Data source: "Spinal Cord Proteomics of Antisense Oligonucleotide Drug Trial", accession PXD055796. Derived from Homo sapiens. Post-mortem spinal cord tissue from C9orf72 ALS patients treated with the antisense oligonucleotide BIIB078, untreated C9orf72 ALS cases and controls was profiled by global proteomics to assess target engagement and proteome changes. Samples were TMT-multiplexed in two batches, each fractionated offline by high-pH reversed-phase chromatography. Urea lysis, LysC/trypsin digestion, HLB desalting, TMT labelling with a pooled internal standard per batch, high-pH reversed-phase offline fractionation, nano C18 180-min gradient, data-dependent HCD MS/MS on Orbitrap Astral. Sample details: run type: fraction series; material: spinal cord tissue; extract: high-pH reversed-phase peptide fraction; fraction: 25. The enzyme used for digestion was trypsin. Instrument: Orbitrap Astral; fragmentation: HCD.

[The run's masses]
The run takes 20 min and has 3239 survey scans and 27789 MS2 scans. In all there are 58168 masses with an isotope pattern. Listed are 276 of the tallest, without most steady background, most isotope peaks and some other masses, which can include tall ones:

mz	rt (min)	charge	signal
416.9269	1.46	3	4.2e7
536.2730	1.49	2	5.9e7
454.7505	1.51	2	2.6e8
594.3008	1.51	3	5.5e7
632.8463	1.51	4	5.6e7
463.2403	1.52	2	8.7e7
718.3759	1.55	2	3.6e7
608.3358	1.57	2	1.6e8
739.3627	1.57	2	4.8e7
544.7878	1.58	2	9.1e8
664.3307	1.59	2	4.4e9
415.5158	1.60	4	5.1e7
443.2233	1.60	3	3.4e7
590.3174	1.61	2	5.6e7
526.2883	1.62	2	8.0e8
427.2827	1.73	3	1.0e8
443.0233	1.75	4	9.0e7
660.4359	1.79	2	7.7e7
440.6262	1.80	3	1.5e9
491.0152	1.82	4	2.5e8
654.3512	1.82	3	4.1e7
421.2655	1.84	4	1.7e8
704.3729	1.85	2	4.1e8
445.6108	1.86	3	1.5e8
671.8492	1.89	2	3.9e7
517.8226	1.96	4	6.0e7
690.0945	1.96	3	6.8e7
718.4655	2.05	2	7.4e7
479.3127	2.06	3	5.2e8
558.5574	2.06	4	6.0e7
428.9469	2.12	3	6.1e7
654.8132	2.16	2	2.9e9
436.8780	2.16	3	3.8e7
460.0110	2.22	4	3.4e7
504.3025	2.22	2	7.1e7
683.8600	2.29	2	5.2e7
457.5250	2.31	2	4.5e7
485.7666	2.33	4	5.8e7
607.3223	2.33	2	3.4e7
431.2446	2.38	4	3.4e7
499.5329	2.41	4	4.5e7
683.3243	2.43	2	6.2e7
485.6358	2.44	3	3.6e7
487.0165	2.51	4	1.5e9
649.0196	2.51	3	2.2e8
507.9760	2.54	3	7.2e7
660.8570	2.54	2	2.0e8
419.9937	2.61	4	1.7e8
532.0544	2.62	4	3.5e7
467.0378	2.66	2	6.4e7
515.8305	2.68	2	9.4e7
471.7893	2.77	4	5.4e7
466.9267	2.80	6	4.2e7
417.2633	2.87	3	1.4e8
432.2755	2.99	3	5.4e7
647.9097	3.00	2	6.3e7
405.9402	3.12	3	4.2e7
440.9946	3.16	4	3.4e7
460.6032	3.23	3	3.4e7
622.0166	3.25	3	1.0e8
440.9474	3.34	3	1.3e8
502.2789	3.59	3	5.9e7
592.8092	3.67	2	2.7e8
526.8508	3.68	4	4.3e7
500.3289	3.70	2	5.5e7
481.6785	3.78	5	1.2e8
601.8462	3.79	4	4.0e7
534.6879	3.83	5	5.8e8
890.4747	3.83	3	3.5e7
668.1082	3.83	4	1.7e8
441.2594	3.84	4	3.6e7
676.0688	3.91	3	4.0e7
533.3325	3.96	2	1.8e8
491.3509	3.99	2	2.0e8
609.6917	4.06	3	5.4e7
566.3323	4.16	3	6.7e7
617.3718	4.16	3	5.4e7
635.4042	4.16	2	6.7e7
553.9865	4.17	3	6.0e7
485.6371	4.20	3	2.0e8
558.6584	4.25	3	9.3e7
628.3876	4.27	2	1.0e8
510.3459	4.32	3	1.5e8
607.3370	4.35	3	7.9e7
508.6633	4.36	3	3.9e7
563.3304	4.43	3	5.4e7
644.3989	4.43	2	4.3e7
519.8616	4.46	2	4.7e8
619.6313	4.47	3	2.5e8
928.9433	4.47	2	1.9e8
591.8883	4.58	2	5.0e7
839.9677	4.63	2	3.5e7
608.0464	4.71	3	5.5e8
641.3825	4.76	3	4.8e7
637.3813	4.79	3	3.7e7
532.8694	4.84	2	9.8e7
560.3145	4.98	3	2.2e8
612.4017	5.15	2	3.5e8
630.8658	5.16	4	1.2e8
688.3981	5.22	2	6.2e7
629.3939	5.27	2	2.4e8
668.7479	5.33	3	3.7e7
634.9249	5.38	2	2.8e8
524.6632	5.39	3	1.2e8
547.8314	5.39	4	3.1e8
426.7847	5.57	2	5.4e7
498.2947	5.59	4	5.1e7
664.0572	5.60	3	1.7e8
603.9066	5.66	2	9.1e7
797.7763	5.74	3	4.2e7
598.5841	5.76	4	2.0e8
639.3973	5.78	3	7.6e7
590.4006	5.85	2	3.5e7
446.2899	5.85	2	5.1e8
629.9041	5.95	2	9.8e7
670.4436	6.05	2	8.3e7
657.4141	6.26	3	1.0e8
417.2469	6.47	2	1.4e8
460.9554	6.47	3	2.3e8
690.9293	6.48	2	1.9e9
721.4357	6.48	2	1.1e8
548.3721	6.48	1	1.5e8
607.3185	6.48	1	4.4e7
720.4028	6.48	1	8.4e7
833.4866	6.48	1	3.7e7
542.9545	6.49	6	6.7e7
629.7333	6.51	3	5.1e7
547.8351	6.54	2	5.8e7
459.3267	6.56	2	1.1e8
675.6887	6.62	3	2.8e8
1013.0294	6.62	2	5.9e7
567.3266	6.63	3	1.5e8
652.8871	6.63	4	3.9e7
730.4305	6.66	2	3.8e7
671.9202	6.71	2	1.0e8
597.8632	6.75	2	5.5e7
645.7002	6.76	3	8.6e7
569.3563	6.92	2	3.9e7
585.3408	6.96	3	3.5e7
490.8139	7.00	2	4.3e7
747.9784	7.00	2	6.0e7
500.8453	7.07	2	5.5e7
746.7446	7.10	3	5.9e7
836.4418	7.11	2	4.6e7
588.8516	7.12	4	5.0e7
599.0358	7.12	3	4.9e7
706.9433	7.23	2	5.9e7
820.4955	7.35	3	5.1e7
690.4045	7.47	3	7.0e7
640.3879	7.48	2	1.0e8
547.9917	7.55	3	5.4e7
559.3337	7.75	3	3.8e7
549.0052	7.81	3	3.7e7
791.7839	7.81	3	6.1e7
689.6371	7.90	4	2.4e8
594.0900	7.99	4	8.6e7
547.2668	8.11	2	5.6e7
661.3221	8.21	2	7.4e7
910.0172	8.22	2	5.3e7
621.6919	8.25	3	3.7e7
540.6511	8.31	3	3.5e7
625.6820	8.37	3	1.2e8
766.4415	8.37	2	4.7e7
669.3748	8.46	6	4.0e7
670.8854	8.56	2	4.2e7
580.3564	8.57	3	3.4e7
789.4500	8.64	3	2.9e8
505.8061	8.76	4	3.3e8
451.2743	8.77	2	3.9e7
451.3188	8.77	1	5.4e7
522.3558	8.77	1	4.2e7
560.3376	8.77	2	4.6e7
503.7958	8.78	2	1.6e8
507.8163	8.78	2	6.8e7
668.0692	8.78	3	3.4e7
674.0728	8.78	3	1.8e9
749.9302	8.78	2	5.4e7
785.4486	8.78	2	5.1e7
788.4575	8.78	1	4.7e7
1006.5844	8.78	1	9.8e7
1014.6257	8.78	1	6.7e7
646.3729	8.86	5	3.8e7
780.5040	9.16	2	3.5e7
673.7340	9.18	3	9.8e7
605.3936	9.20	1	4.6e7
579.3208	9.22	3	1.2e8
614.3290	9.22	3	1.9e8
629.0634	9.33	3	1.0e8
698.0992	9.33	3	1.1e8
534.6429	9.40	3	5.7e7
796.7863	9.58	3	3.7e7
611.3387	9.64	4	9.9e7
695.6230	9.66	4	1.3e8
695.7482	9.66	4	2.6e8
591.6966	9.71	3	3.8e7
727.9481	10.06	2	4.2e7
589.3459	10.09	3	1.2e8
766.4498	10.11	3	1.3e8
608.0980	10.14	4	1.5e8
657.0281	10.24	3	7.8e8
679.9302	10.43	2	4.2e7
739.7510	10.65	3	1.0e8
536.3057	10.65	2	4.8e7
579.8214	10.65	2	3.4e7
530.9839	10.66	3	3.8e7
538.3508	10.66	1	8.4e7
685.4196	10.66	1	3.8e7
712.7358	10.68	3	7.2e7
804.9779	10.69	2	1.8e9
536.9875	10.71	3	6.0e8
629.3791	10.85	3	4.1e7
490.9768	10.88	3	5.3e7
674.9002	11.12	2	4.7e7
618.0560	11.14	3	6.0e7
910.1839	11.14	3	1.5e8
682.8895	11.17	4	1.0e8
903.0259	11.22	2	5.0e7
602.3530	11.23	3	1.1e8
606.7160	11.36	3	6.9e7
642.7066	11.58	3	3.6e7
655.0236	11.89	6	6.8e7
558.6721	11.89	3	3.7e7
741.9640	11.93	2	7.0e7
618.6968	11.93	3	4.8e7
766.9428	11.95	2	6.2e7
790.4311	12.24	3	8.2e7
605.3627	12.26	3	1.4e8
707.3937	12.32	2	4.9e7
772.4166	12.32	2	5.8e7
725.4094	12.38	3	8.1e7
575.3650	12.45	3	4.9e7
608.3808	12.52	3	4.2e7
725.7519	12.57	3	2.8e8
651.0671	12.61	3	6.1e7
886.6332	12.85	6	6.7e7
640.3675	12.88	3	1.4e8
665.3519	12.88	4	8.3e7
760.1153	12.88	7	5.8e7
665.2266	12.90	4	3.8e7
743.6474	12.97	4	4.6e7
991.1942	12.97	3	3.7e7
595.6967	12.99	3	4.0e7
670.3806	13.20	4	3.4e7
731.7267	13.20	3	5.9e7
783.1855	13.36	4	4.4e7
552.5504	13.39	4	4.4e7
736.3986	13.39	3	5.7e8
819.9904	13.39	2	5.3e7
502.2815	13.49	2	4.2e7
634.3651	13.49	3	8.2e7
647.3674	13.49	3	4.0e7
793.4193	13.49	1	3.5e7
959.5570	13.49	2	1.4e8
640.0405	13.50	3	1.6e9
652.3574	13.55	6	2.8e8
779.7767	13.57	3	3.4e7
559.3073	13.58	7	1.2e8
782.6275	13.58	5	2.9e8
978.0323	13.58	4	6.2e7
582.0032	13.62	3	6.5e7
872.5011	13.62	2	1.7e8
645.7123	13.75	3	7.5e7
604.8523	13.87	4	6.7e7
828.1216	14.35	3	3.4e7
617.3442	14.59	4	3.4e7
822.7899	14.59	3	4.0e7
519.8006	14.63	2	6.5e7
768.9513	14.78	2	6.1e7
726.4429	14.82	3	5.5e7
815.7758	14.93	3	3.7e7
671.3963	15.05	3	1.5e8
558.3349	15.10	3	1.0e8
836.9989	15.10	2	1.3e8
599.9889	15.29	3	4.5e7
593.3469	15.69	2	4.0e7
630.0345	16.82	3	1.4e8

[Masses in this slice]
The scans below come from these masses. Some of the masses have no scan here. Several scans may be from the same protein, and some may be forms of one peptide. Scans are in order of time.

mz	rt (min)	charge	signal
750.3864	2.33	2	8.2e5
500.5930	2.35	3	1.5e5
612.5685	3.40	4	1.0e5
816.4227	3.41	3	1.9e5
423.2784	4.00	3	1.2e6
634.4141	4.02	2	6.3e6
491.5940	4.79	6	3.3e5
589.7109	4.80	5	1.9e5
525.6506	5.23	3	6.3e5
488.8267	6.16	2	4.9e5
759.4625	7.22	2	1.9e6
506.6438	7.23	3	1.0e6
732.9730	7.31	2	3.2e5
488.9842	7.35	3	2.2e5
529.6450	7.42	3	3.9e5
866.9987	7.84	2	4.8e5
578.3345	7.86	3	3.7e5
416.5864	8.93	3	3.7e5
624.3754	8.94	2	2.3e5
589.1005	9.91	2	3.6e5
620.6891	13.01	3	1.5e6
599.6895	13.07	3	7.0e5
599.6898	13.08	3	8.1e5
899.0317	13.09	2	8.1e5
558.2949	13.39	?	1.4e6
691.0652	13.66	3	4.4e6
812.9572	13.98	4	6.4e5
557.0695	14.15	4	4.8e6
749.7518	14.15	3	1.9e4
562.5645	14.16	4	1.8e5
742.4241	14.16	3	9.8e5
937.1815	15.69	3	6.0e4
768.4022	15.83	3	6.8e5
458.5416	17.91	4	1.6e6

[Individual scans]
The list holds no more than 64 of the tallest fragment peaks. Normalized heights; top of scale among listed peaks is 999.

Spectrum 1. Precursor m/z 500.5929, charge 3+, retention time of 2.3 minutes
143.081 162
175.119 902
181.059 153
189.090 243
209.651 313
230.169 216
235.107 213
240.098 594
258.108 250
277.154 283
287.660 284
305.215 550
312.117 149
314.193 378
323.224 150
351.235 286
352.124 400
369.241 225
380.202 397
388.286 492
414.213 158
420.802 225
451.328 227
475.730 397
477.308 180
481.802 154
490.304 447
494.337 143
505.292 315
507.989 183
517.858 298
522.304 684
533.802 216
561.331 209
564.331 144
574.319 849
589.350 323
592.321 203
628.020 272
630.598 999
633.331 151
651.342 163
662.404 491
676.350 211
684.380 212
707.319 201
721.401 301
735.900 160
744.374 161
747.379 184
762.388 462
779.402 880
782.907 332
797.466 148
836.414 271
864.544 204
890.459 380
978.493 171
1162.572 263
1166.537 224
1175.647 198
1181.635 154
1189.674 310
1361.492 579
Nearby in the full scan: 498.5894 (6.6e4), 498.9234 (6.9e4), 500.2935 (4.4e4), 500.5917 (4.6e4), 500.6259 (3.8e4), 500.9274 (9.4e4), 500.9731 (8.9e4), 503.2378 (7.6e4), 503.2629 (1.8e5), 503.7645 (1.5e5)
Sequence: (tmtpro)-AESEQEAYLR
Conf.: secure, 99%
Protein: Diablo IAP-binding mitochondrial protein (DIABLO, Q9NR28)
Labelled peaks: 175.119 y(1), 522.304 y(4), 651.342 y(5), 779.402 y(6), 505.292 b(2), 592.321 b(3), 633.331 y(5)-H2O, 574.319 b(3)-H2O, 564.331 a(3), 305.215 cleaved tag

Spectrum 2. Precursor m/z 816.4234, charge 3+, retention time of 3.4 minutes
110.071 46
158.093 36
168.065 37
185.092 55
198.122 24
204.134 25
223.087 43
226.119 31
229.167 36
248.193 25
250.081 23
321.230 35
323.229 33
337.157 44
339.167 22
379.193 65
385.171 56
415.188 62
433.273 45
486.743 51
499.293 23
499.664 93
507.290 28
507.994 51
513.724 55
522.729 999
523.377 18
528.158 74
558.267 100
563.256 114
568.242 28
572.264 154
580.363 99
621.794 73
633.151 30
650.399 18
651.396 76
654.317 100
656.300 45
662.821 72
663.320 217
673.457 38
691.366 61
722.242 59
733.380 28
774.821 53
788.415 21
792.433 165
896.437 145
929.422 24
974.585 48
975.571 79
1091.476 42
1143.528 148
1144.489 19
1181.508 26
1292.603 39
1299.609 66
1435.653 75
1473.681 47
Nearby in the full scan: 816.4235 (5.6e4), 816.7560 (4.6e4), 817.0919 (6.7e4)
Sequence: (tmtpro)-GHEEN(deam)GDVVTEPQVAEK(tmtpro)
Conf.: probable, 95%
Protein: ATP-binding cassette sub-family F member 2 (ABCF2, Q9UG63)
Labelled peaks: 580.363 y(2), 651.396 y(3), 975.571 y(6), 788.415 y(12)++, 499.293 b(2), 379.193 b(4)++, 929.422 b(6), 522.729 b(7)++, 1143.528 b(8), 572.264 b(8)++, 621.794 b(9)++, 513.724 b(7)-H2O++, 563.256 b(8)-H2O++, 663.320 b(10)-H2O++, 198.122 internal PQ-CO, 226.119 internal PQ, 110.071 immonium H

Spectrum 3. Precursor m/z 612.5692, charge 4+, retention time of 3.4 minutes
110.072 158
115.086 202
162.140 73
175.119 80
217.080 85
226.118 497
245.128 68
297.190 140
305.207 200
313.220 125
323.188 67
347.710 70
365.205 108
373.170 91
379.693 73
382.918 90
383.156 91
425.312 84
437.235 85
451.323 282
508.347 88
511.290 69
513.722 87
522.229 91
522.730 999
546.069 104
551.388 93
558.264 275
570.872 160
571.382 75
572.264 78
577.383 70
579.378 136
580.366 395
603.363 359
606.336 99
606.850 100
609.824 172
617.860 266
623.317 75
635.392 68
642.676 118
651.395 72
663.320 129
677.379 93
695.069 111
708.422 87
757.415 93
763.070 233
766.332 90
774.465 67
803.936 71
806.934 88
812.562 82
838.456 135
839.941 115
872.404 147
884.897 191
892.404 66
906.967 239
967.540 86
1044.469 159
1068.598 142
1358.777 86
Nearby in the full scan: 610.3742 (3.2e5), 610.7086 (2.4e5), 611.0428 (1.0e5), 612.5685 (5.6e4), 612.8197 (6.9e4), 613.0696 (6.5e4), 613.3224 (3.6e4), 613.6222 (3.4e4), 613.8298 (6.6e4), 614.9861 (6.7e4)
The same neutral mass as scan 2, in a different charge state and at about the same time. The peaks in common include that scan's b(7)++, b(8)++, y(2) and y(3).
Sequence: (tmtpro)-GHEEN(deam)GDVVTEPQVAEK(tmtpro)
Conf.: favoured, 65%
Next best: something unlisted, outside chance, 35%
Protein: ATP-binding cassette sub-family F member 2 (ABCF2, Q9UG63), if the peptide is right
Labelled peaks: 451.323 y(1), 580.366 y(2), 651.395 y(3), 872.404 b(5), 1044.469 b(7), 522.730 b(7)++, 572.264 b(8)++, 513.722 b(7)-H2O++, 663.320 b(10)-H2O++, 110.072 immonium H

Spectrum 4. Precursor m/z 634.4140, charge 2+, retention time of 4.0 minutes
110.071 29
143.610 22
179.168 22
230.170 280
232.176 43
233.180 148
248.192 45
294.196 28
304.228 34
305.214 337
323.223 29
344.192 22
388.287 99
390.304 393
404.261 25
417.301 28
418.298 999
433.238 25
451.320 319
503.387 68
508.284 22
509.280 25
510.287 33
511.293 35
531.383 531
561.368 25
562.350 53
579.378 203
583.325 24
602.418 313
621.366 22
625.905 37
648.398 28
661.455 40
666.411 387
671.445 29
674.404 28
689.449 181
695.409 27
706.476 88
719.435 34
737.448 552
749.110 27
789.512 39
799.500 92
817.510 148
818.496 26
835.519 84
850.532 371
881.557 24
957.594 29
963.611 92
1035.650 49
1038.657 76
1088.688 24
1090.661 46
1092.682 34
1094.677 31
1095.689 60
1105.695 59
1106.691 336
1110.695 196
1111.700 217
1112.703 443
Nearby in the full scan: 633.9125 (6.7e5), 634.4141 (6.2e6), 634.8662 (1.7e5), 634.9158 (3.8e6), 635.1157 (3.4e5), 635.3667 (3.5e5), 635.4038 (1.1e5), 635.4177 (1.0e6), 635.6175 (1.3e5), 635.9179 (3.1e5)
Sequence: (tmtpro)-LLASGAK(tmtpro)
Conf.: secure, 98%
Protein: Ankyrin repeat domain-containing protein 29 (ANKRD29, Q8N6D5)
Labelled peaks: 451.320 y(1), 579.378 y(3), 666.411 y(4), 737.448 y(5), 850.532 y(6), 418.298 b(1), 531.383 b(2), 602.418 b(3), 689.449 b(4), 817.510 b(6), 561.368 y(3)-H2O, 562.350 y(3)-NH3, 648.398 y(4)-H2O, 719.435 y(5)-H2O, 671.445 b(4)-H2O, 799.500 b(6)-H2O, 390.304 a(1), 503.387 a(2), 661.455 a(4), 789.512 a(6), 625.905 prec-NH3++, 305.214 cleaved tag

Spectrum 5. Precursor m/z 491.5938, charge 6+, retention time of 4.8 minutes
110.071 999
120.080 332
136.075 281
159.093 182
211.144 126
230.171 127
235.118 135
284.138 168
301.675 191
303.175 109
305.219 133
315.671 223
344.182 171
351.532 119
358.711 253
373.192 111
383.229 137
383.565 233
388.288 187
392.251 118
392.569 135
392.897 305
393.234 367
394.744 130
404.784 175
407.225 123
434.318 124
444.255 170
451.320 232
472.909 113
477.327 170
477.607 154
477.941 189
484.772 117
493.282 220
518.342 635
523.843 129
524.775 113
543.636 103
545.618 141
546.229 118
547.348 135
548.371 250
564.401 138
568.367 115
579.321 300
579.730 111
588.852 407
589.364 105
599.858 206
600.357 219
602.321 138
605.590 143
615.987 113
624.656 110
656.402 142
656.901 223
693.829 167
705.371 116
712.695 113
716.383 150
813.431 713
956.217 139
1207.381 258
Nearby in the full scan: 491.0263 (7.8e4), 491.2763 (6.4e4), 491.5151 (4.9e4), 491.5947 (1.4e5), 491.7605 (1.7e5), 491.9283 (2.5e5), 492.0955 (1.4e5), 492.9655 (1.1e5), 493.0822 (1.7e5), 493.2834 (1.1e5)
Sequence: (tmtpro)-MGHGGK(tmtpro)PWVSDFSHPHYLAGR
Conf.: probable, 90%
Protein: Cytosolic non-specific dipeptidase (CNDP2, Q96KP4)
Labelled peaks: 303.175 y(3), 579.321 y(5), 716.383 y(6), 813.431 y(7), 407.225 y(7)++, 693.829 y(12)++, 493.282 b(2), 315.671 b(3)++, 344.182 b(4)++, 588.852 b(6)++, 392.897 b(6)+++, 547.348 internal GGK(tmtpro), 110.071 immonium H, 120.080 immonium F, 136.075 immonium Y, 159.093 immonium W, 393.234 b(6)+++ M+1

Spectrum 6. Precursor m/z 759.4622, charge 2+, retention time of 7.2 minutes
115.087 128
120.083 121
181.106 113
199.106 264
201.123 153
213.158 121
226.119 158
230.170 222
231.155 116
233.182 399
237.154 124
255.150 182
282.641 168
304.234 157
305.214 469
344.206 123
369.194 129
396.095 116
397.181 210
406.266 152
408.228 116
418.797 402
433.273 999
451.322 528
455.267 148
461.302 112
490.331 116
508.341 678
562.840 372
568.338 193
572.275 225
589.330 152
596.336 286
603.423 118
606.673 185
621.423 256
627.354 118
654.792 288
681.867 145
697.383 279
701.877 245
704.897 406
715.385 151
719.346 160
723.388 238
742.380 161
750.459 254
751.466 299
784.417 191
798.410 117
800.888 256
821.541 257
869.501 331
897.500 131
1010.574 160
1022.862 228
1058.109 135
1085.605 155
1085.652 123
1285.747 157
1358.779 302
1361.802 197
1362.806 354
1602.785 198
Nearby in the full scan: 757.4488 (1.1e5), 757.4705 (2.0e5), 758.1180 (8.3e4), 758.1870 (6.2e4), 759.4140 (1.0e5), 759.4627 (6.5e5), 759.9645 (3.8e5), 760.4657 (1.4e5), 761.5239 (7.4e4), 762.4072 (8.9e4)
Sequence: (tmtpro)-QYTSLLGK(tmtpro)
Conf.: secure, 99%
Protein: Diablo IAP-binding mitochondrial protein (DIABLO, Q9NR28)
Labelled peaks: 451.322 y(1), 508.341 y(2), 621.423 y(3), 821.541 y(5), 1085.652 y(7), 433.273 b(1), 596.336 b(2), 697.383 b(3), 784.417 b(4), 897.500 b(5), 1010.574 b(6), 490.331 y(2)-H2O, 568.338 a(2), 869.501 a(5), 750.459 prec-H2O++, 305.214 cleaved tag

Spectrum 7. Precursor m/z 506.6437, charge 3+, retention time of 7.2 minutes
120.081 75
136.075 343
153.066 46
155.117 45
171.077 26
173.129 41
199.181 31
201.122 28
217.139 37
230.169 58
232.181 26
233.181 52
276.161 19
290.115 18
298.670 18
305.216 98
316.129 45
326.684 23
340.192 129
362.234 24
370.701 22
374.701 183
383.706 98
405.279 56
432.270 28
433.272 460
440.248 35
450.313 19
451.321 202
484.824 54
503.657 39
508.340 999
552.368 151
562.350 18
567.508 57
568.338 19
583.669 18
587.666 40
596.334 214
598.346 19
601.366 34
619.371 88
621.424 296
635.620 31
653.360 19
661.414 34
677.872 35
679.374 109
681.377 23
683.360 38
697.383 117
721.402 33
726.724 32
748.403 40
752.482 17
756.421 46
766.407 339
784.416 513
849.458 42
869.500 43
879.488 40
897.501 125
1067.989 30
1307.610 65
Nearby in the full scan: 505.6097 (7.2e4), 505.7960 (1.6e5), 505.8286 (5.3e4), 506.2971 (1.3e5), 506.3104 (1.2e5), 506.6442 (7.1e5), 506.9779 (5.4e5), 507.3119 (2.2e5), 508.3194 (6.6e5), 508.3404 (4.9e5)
Same neutral mass as scan 6, at another charge and at about the same time. Shared peaks include scan 6's b(1), b(2), b(3), b(4), b(5), y(1), y(2) and y(3).
Sequence: (tmtpro)-QYTSLLGK(tmtpro)
Conf.: secure, 99%
Protein: Diablo IAP-binding mitochondrial protein (DIABLO, Q9NR28)
Labelled peaks: 451.321 y(1), 508.340 y(2), 621.424 y(3), 433.272 b(1), 596.334 b(2), 697.383 b(3), 784.416 b(4), 897.501 b(5), 679.374 b(3)-H2O, 766.407 b(4)-H2O, 879.488 b(5)-H2O, 405.279 a(1), 568.338 a(2), 756.421 a(4), 869.500 a(5), 173.129 internal SL-CO, 201.122 internal SL, 136.075 immonium Y, 305.216 cleaved tag

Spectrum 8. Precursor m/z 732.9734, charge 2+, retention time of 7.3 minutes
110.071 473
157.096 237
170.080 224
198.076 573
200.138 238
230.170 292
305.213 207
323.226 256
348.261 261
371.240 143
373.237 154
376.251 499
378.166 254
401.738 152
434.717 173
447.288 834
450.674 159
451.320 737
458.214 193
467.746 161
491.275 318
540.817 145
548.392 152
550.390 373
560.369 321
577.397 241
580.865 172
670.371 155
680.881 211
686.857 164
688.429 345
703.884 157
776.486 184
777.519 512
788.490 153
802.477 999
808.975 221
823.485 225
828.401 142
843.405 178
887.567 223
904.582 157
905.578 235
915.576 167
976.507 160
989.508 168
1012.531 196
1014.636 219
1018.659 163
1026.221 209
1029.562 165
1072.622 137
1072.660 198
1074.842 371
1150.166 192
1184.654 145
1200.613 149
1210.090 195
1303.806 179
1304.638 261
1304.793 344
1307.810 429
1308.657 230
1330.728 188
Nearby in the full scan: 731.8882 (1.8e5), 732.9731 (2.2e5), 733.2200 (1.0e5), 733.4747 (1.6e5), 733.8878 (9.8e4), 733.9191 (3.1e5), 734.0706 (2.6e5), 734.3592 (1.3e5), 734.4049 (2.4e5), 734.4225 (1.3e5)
Sequence: (tmtpro)-AALQNLVK(tmtpro)
Conf.: secure, 99%
Protein: Importin subunit beta-1 (KPNB1, Q14974)
Labelled peaks: 451.320 y(1), 550.390 y(2), 777.519 y(4), 905.578 y(5), 1018.659 y(6), 376.251 b(1), 447.288 b(2), 560.369 b(3), 688.429 b(4), 802.477 b(5), 915.576 b(6), 1014.636 b(7), 1072.660 y(7)-NH3, 348.261 a(1), 887.567 a(6), 305.213 cleaved tag

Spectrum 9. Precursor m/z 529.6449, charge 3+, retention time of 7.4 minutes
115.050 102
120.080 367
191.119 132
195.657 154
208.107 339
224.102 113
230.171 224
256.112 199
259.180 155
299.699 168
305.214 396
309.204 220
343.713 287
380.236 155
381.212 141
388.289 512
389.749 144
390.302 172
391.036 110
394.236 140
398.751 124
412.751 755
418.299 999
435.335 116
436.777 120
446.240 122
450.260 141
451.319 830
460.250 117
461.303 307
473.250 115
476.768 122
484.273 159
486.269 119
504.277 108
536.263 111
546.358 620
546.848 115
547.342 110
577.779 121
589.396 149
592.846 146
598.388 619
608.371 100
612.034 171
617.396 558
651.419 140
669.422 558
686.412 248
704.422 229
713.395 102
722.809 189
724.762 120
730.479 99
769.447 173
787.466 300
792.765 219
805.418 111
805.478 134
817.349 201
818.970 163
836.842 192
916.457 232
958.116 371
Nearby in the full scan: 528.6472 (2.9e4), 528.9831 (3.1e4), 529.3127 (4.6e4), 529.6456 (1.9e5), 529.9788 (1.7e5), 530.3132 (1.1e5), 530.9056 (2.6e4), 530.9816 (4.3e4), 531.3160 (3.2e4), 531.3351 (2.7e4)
Sequence: unidentified

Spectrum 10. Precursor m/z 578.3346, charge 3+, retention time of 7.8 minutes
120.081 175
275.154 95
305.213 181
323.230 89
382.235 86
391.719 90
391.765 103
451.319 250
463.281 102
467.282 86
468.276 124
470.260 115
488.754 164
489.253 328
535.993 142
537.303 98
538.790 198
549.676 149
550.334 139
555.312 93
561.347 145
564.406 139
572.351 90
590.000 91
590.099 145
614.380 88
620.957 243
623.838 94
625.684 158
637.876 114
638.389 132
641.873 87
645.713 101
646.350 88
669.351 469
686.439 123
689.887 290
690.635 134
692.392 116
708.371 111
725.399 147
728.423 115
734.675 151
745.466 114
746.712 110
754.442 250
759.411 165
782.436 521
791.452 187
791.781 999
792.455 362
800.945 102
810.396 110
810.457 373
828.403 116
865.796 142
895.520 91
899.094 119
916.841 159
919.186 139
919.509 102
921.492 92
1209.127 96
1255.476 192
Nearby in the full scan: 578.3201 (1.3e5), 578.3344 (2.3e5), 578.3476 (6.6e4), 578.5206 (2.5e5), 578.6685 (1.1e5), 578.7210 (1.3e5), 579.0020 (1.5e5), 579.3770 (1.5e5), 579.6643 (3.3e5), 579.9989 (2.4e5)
Sequence: (tmtpro)-YSNILLNC(cam)K(tmtpro)
Conf.: secure, 99%
Protein: Sacsin (SACS, Q9NZJ4)
Labelled peaks: 451.319 y(1), 725.399 y(3), 468.276 b(1), 555.312 b(2), 669.351 b(3), 782.436 b(4), 895.520 b(5), 708.371 y(3)-NH3, 537.303 b(2)-H2O, 754.442 a(4), 305.213 cleaved tag

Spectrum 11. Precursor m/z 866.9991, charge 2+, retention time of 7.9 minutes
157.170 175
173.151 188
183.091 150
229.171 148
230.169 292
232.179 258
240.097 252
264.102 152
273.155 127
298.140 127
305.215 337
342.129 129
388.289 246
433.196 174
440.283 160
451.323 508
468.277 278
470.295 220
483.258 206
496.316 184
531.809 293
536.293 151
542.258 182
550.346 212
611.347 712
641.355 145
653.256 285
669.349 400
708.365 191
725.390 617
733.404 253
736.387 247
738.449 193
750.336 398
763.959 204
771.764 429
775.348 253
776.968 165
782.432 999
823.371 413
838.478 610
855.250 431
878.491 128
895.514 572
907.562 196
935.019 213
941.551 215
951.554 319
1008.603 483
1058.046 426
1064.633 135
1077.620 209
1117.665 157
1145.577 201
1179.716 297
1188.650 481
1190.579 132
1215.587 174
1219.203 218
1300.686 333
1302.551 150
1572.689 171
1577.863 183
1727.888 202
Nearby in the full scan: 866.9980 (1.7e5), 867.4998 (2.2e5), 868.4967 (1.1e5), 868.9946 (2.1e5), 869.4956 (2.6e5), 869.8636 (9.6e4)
Same neutral mass as scan 10, at another charge and at about the same time. Recurring here: scan 10's b(1), b(3), b(4), b(5), y(1) and y(3).
Sequence: (tmtpro)-YSNILLNC(cam)K(tmtpro)
Conf.: secure, 99%
Protein: Sacsin (SACS, Q9NZJ4)
Labelled peaks: 451.323 y(1), 611.347 y(2), 725.390 y(3), 838.478 y(4), 951.554 y(5), 1064.633 y(6), 468.277 b(1), 669.349 b(3), 782.432 b(4), 895.514 b(5), 1008.603 b(6), 708.365 y(3)-NH3, 878.491 b(5)-NH3, 440.283 a(1), 641.355 a(3), 305.215 cleaved tag

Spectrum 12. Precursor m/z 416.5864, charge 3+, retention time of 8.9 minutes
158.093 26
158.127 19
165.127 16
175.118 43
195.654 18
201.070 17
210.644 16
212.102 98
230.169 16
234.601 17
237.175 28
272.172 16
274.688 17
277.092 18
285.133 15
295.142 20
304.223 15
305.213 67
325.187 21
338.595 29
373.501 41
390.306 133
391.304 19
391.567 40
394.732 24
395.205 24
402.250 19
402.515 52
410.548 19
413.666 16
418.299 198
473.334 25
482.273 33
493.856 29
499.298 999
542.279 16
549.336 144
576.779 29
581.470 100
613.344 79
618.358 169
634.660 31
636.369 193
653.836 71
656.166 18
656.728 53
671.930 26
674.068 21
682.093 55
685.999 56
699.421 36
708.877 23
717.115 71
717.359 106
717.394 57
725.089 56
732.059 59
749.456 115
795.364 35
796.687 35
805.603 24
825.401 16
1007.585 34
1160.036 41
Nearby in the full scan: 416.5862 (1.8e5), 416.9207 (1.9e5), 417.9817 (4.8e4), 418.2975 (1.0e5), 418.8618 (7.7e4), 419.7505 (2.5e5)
Sequence: (tmtpro)-IMSIPNLR
Conf.: secure, 99%
Protein: Dynactin subunit 4 (DCTN4, Q9UJW0)
Labelled peaks: 175.118 y(1), 402.250 y(3), 499.298 y(4), 699.421 y(6), 418.299 b(1), 549.336 b(2), 636.369 b(3), 749.456 b(4), 158.093 y(1)-NH3, 482.273 y(4)-NH3, 618.358 b(3)-H2O, 390.306 a(1), 212.102 internal PN, 325.187 internal IPN, 305.213 cleaved tag

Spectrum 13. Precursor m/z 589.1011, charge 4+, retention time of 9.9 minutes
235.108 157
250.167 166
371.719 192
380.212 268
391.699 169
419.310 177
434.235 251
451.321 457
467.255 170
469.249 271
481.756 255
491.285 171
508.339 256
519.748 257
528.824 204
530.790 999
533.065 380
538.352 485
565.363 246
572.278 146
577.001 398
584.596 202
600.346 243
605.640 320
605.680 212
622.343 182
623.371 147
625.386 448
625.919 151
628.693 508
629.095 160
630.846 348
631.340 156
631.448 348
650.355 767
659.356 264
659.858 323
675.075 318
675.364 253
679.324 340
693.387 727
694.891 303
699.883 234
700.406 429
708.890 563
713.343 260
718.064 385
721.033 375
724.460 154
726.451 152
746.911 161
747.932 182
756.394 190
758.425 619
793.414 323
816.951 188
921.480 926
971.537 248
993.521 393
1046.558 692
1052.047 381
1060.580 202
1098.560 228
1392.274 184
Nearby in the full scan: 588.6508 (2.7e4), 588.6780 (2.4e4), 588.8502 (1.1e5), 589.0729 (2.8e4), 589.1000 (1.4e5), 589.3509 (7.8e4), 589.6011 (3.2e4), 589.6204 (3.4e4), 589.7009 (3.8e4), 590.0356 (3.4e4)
Sequence: (tmtpro)-VYHAGEVLSGVVVISSK(tmtpro) selected as M+1
Conf.: secure, 99%
Protein: Vacuolar protein sorting-associated protein 26C (VPS26C, O14972)
Labelled peaks: 451.321 y(1), 538.352 y(2), 625.386 y(3), 1060.580 b(7), 530.790 b(7)++, 630.846 b(9)++, 659.356 b(10)++, 708.890 b(11)++, 758.425 b(12)++, 650.355 b(10)-H2O++, 699.883 b(11)-H2O++, 584.596 prec-NH3++++, 659.858 b(10)++ M+1

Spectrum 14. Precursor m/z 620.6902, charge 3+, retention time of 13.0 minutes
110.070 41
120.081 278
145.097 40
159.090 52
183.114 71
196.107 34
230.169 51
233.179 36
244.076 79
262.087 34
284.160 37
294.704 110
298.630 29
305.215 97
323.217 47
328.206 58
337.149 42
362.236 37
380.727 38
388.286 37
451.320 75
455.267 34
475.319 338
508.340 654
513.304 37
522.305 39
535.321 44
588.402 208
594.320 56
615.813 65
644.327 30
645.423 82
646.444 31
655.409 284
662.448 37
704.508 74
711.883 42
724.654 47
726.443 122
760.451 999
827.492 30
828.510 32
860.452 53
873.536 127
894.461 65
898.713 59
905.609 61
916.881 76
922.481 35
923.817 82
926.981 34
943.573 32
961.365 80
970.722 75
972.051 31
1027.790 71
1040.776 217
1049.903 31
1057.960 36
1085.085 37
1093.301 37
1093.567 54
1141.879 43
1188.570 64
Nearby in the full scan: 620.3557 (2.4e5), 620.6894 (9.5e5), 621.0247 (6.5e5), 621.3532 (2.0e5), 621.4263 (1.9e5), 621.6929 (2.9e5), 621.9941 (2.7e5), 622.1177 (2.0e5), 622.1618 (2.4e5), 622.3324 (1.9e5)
Sequence: (tmtpro)-GLIGDLC(cam)TAFGK(tmtpro)
Conf.: secure, 99%
Protein: Importin subunit beta-1 (KPNB1, Q14974)
Labelled peaks: 451.320 y(1), 508.340 y(2), 655.409 y(3), 328.206 y(3)++, 726.443 y(4), 827.492 y(5), 362.236 b(1), 475.319 b(2), 588.402 b(3), 645.423 b(4), 760.451 b(5), 873.536 b(6), 244.076 internal C(cam)T-H2O, 262.087 internal C(cam)T, 120.081 immonium F, 305.215 cleaved tag

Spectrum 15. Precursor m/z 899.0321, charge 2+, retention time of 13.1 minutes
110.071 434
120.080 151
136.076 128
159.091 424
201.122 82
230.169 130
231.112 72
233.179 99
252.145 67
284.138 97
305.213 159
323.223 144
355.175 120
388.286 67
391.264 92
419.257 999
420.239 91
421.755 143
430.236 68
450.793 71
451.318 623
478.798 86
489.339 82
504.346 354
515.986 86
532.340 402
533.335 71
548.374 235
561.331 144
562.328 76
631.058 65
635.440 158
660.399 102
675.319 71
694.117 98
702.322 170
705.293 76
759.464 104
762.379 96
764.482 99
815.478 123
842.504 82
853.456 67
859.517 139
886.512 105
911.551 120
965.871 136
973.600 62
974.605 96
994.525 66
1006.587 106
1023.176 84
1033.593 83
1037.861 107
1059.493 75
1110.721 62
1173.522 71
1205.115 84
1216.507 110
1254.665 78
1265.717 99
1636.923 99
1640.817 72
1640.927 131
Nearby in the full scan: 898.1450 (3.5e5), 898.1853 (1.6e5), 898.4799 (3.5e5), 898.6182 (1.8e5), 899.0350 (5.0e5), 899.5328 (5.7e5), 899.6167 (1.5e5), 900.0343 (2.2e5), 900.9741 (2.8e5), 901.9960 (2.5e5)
Sequence: (tmtpro)-NIPWAFEAIK(tmtpro)
Conf.: secure, 99%
Protein: Protein mono-ADP-ribosyltransferase PARP4 (PARP4, Q9UKK3)
Labelled peaks: 451.318 y(1), 635.440 y(3), 764.482 y(4), 911.551 y(5), 1265.717 y(8), 419.257 b(1), 532.340 b(2), 815.478 b(4), 886.512 b(5), 391.264 a(1), 504.346 a(2), 284.138 internal PW, 355.175 internal PWA, 702.322 internal PWAFEA, 120.080 immonium F, 159.091 immonium W, 305.213 cleaved tag

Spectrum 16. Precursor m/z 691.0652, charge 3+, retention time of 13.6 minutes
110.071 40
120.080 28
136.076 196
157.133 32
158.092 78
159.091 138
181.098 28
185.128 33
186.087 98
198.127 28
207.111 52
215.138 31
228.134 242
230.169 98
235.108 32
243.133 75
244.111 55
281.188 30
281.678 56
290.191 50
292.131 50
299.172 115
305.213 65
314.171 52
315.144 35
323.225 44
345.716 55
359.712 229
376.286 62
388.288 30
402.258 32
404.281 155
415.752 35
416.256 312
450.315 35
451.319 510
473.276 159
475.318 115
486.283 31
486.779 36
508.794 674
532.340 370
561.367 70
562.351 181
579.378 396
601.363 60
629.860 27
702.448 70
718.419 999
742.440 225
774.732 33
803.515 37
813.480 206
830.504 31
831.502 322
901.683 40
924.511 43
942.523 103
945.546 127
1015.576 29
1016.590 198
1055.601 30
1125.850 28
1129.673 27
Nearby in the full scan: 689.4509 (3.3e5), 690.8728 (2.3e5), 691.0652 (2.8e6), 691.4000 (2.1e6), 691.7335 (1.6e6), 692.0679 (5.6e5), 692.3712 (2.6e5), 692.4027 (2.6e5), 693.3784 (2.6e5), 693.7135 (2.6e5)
Sequence: (tmtpro)-VAGWINALEAYQK(tmtpro)
Conf.: secure, 99%
Protein: Cytosolic non-specific dipeptidase (CNDP2, Q96KP4)
Labelled peaks: 451.319 y(1), 579.378 y(2), 290.191 y(2)++, 742.440 y(3), 813.480 y(4), 942.523 y(5), 1055.601 y(6), 404.281 b(1), 475.318 b(2), 532.340 b(3), 718.419 b(4), 831.502 b(5), 945.546 b(6), 1016.590 b(7), 1129.673 b(8), 561.367 y(2)-H2O, 562.351 y(2)-NH3, 281.678 y(2)-NH3++, 924.511 y(5)-H2O, 376.286 a(1), 157.133 internal AL-CO, 158.092 internal NA-CO, 185.128 internal AL, 186.087 internal NA, 207.111 internal AY-CO, 215.138 internal LE-CO, 228.134 internal IN, 235.108 internal AY, 243.133 internal LE, 292.131 internal YQ, 299.172 internal INA, 314.171 internal ALE, 315.144 internal AGW, 136.076 immonium Y, 159.091 immonium W, 305.213 cleaved tag

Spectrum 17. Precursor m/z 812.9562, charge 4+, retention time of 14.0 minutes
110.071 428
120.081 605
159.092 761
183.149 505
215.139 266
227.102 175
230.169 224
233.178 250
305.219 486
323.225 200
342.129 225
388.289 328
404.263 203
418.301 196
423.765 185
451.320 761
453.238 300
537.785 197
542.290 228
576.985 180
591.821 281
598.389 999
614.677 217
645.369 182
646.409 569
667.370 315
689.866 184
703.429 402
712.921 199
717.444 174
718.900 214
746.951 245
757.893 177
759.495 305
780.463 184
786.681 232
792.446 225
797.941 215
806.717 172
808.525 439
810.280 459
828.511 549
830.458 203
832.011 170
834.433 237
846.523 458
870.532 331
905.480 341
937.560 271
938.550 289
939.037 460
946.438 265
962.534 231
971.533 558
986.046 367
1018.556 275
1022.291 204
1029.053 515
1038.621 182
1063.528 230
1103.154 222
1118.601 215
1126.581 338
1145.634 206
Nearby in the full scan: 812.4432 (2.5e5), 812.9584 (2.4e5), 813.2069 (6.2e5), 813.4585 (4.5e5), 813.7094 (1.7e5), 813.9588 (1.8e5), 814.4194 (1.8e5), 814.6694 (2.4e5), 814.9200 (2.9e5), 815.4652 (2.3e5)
Sequence: (tmtpro)-LLDLSWTESC(cam)K(tmtpro)PTATEPLFK(tmtpro)
Conf.: secure, 99%
Protein: Protein mono-ADP-ribosyltransferase PARP4 (PARP4, Q9UKK3)
Labelled peaks: 451.320 y(1), 598.389 y(2), 808.525 y(4), 937.560 y(5), 1038.621 y(6), 870.532 y(10)++, 418.301 b(1), 646.409 b(3), 759.495 b(4), 846.523 b(5), 971.533 b(11)++, 645.369 y(9)-H2O++, 828.511 b(5)-H2O, 962.534 b(11)-H2O++, 120.081 immonium F, 159.092 immonium W

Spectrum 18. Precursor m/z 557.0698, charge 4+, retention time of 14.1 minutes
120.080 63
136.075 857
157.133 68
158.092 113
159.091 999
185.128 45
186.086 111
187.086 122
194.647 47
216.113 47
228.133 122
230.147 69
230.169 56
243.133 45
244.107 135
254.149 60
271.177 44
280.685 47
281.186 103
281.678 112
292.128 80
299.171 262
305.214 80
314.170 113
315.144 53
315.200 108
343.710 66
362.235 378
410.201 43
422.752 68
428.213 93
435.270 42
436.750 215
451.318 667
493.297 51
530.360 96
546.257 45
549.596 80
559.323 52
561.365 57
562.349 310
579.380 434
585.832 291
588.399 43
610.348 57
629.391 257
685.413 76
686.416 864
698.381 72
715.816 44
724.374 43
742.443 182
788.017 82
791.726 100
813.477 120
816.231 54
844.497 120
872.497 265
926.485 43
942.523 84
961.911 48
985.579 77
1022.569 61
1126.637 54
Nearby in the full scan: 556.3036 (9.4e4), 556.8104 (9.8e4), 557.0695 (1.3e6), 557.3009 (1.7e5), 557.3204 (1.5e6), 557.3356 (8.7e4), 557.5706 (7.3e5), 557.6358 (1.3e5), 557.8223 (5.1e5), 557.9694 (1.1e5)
Compared with scan 16, the neutral mass is about 154.08 Da heavier. Shared peaks include that scan's y(1), y(2), y(3), y(4) and y(5). Moved by the same mass: that scan's b(2) to 629.391 (b(4) here), b(3) to 686.416 (b(5) here), b(4) to 872.497 (b(6) here), b(5) to 985.579 (b(7) here).
Sequence: (tmtpro)-GPVAGWINALEAYQK(tmtpro)
Conf.: secure, 99%
Protein: Cytosolic non-specific dipeptidase (CNDP2, Q96KP4)
Labelled peaks: 451.318 y(1), 579.380 y(2), 742.443 y(3), 813.477 y(4), 942.523 y(5), 1126.637 y(7), 362.235 b(1), 629.391 b(4), 686.416 b(5), 872.497 b(6), 985.579 b(7), 561.365 y(2)-H2O, 562.349 y(2)-NH3, 281.678 y(2)-NH3++, 530.360 a(3), 844.497 a(6), 157.133 internal AL-CO, 158.092 internal NA-CO, 185.128 internal AL, 186.086 internal NA, 216.113 internal GW-CO, 228.133 internal IN, 243.133 internal LE, 244.107 internal GW, 292.128 internal YQ, 299.171 internal INA, 314.170 internal ALE, 315.144 internal AGW, 428.213 internal NALE, 136.075 immonium Y, 159.091 immonium W, 305.214 cleaved tag

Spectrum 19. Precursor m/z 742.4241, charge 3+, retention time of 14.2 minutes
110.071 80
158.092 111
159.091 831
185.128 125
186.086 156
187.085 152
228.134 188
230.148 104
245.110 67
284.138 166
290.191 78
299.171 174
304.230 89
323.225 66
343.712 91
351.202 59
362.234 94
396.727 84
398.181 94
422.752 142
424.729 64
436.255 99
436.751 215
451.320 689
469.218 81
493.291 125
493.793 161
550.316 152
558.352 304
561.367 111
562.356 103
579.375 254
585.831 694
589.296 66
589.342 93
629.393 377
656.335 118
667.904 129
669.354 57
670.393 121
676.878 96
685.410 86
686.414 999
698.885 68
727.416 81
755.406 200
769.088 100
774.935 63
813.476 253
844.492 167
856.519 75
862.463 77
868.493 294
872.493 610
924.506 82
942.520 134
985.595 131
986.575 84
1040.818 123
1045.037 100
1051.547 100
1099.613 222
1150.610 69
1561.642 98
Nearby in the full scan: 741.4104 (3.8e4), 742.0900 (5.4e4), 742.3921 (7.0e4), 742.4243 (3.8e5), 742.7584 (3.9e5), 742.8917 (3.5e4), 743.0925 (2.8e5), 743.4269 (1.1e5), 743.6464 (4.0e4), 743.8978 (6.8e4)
The same neutral mass as scan 18, in a different charge state and at about the same time. Recurring here: scan 18's b(1), b(4), b(5), b(6), y(1), y(2), y(4) and y(5).
Sequence: (tmtpro)-GPVAGWINALEAYQK(tmtpro)
Conf.: secure, 99%
Protein: Cytosolic non-specific dipeptidase (CNDP2, Q96KP4)
Labelled peaks: 451.320 y(1), 579.375 y(2), 290.191 y(2)++, 813.476 y(4), 942.520 y(5), 362.234 b(1), 558.352 b(3), 629.393 b(4), 686.414 b(5), 872.493 b(6), 1099.613 b(8), 561.367 y(2)-H2O, 562.356 y(2)-NH3, 924.506 y(5)-H2O, 844.492 a(6), 158.092 internal NA-CO, 185.128 internal AL, 186.086 internal NA, 228.134 internal IN, 299.171 internal INA, 159.091 immonium W

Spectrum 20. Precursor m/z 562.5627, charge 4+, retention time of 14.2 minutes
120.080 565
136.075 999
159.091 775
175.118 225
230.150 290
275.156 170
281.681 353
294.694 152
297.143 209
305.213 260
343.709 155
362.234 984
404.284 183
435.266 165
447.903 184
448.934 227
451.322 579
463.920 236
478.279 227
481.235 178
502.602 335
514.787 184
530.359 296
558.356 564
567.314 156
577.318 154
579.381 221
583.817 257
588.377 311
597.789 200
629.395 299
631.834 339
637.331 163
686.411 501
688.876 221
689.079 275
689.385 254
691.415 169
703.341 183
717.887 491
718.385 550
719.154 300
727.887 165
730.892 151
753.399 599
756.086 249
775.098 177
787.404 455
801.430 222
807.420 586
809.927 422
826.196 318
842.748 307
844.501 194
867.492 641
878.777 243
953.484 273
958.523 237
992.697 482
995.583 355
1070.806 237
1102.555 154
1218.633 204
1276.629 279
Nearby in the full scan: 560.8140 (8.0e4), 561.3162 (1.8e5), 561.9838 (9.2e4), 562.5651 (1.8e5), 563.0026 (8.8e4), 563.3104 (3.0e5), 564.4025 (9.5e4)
Against scan 19, this peptide measures about 21.97 Da heavier. Recurring here: that scan's b(1), b(3), b(4), b(5), y(1) and y(2).
Sequence: (tmtpro)-GPVAGWINALEAYQK(tmtpro) and a sodium ion in place of a proton (+21.982 Da), position not fixed by the fragments
Conf.: probable, 90%
Protein: Cytosolic non-specific dipeptidase (CNDP2, Q96KP4)
Labelled peaks: 451.322 y(1), 579.381 y(2), 631.834 y(8)++, 809.927 y(11)++, 362.234 b(1), 558.356 b(3), 629.395 b(4), 686.411 b(5), 281.681 y(2)-NH3++, 801.430 y(11)-NH3++, 530.359 a(3), 136.075 immonium Y, 159.091 immonium W, 305.213 cleaved tag

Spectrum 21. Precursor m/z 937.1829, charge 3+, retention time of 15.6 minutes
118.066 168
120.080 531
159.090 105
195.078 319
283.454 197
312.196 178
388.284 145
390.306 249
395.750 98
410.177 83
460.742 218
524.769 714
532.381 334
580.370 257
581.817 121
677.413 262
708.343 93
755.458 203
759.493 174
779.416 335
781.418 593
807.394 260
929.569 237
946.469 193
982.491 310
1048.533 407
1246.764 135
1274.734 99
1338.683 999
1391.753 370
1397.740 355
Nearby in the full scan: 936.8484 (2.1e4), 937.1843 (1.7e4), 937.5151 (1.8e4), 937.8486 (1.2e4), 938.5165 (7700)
Sequence: (tmtpro)-QC(cam)DVLQLLWTSC(cam)PILPEK(tmtpro) selected as M+1
Conf.: favoured, 80%
Next best: something unlisted, outside chance, 20%
Protein: Sacsin (SACS, Q9NZJ4), if the peptide is right
Labelled peaks: 580.370 y(2), 677.413 y(3), 395.750 y(4)++, 708.343 b(3), 807.394 b(4), 1048.533 b(6), 1274.734 b(8), 159.090 immonium W

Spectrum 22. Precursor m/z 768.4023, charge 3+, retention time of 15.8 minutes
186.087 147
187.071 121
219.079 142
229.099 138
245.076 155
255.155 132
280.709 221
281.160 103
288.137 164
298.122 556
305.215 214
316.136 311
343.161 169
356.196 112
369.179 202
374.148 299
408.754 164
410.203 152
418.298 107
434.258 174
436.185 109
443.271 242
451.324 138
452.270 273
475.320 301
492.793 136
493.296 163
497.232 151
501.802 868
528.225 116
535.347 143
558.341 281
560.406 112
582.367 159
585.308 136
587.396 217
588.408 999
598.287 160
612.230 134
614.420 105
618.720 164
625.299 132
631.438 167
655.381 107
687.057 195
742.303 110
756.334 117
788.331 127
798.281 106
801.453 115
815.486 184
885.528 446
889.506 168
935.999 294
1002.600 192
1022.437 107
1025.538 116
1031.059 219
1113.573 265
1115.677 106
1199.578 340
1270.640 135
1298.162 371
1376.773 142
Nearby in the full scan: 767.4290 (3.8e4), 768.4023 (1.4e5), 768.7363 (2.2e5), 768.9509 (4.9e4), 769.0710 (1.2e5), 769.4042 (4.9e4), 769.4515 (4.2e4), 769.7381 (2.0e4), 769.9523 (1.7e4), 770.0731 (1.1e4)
Sequence: not identified

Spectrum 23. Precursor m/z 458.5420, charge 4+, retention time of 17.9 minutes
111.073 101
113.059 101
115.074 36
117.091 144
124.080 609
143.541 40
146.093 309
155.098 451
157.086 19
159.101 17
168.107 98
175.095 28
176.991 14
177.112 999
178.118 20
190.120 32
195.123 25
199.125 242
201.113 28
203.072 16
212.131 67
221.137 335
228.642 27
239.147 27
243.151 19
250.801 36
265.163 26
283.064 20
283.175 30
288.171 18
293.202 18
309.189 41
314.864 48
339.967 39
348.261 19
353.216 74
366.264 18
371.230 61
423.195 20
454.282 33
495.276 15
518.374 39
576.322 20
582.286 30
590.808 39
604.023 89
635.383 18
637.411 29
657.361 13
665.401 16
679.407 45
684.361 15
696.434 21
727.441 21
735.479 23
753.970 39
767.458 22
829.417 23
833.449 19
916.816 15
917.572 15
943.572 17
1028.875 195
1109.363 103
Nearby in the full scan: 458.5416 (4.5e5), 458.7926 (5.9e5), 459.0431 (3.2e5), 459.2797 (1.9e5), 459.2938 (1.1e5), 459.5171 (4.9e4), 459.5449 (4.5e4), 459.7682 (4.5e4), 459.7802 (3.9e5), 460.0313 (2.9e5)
Sequence: not identified

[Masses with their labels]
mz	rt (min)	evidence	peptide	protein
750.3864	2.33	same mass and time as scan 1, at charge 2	(tmtpro)-AESEQEAYLR	DIABLO
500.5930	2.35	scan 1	(tmtpro)-AESEQEAYLR	DIABLO
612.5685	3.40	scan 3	(tmtpro)-GHEEN(deam)GDVVTEPQVAEK(tmtpro) (uncertain)	ABCF2, if the peptide is right
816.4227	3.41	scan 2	(tmtpro)-GHEEN(deam)GDVVTEPQVAEK(tmtpro)	ABCF2
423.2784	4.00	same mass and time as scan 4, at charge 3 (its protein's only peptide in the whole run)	(tmtpro)-LLASGAK(tmtpro)	ANKRD29 (rests on one peptide)
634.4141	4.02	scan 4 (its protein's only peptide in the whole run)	(tmtpro)-LLASGAK(tmtpro)	ANKRD29 (rests on one peptide)
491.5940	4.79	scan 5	(tmtpro)-MGHGGK(tmtpro)PWVSDFSHPHYLAGR	CNDP2
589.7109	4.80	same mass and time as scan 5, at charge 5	(tmtpro)-MGHGGK(tmtpro)PWVSDFSHPHYLAGR	CNDP2
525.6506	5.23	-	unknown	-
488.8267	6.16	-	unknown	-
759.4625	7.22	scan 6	(tmtpro)-QYTSLLGK(tmtpro)	DIABLO
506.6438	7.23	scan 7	(tmtpro)-QYTSLLGK(tmtpro)	DIABLO
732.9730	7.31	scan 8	(tmtpro)-AALQNLVK(tmtpro)	KPNB1
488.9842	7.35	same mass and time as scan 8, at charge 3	(tmtpro)-AALQNLVK(tmtpro)	KPNB1
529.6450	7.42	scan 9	unknown	-
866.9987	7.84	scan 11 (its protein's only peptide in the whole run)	(tmtpro)-YSNILLNC(cam)K(tmtpro)	SACS (rests on one peptide)
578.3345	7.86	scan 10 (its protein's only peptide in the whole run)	(tmtpro)-YSNILLNC(cam)K(tmtpro)	SACS (rests on one peptide)
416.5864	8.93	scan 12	(tmtpro)-IMSIPNLR	DCTN4
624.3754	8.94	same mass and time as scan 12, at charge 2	(tmtpro)-IMSIPNLR	DCTN4
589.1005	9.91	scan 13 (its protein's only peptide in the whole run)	(tmtpro)-VYHAGEVLSGVVVISSK(tmtpro) selected as M+1	VPS26C (rests on one peptide)
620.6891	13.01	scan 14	(tmtpro)-GLIGDLC(cam)TAFGK(tmtpro)	KPNB1
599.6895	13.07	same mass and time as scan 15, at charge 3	(tmtpro)-NIPWAFEAIK(tmtpro)	PARP4
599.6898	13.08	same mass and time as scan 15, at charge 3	(tmtpro)-NIPWAFEAIK(tmtpro)	PARP4
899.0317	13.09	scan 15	(tmtpro)-NIPWAFEAIK(tmtpro)	PARP4
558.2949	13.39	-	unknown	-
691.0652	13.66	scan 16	(tmtpro)-VAGWINALEAYQK(tmtpro)	CNDP2
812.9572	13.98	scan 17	(tmtpro)-LLDLSWTESC(cam)K(tmtpro)PTATEPLFK(tmtpro)	PARP4
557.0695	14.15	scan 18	(tmtpro)-GPVAGWINALEAYQK(tmtpro)	CNDP2
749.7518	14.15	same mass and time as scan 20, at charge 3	(tmtpro)-GPVAGWINALEAYQK(tmtpro) and a sodium ion in place of a proton (+21.982 Da), position not fixed by the fragments	CNDP2
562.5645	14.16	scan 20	(tmtpro)-GPVAGWINALEAYQK(tmtpro) with a sodium ion in place of a proton (+21.982 Da); the site is not settled	CNDP2
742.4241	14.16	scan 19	(tmtpro)-GPVAGWINALEAYQK(tmtpro)	CNDP2
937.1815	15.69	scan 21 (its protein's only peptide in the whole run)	(tmtpro)-QC(cam)DVLQLLWTSC(cam)PILPEK(tmtpro) selected as M+1 (uncertain)	SACS, if the peptide is right (rests on one peptide)
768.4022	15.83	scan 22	unknown	-
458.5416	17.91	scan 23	unknown	-

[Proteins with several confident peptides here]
- Scans 1, 6 and 7: 2 peptides of Diablo IAP-binding mitochondrial protein (DIABLO, Q9NR28). These scans cover residues 116-123 and 228-237 of its 239 residues.
- Scans 5, 16, 18, 19 and 20: 3 peptides of Cytosolic non-specific dipeptidase (CNDP2, Q96KP4). These scans cover residues 135-149 and 378-398 of its 475 residues.
- Scans 8 and 14: 2 peptides of Importin subunit beta-1 (KPNB1, Q14974). These scans cover residues 236-243 and 820-831 of its 876 residues.
- Scans 15 and 17: 2 peptides of Protein mono-ADP-ribosyltransferase PARP4 (PARP4, Q9UKK3). These scans cover residues 1284-1303 and 1661-1670 of its 1724 residues.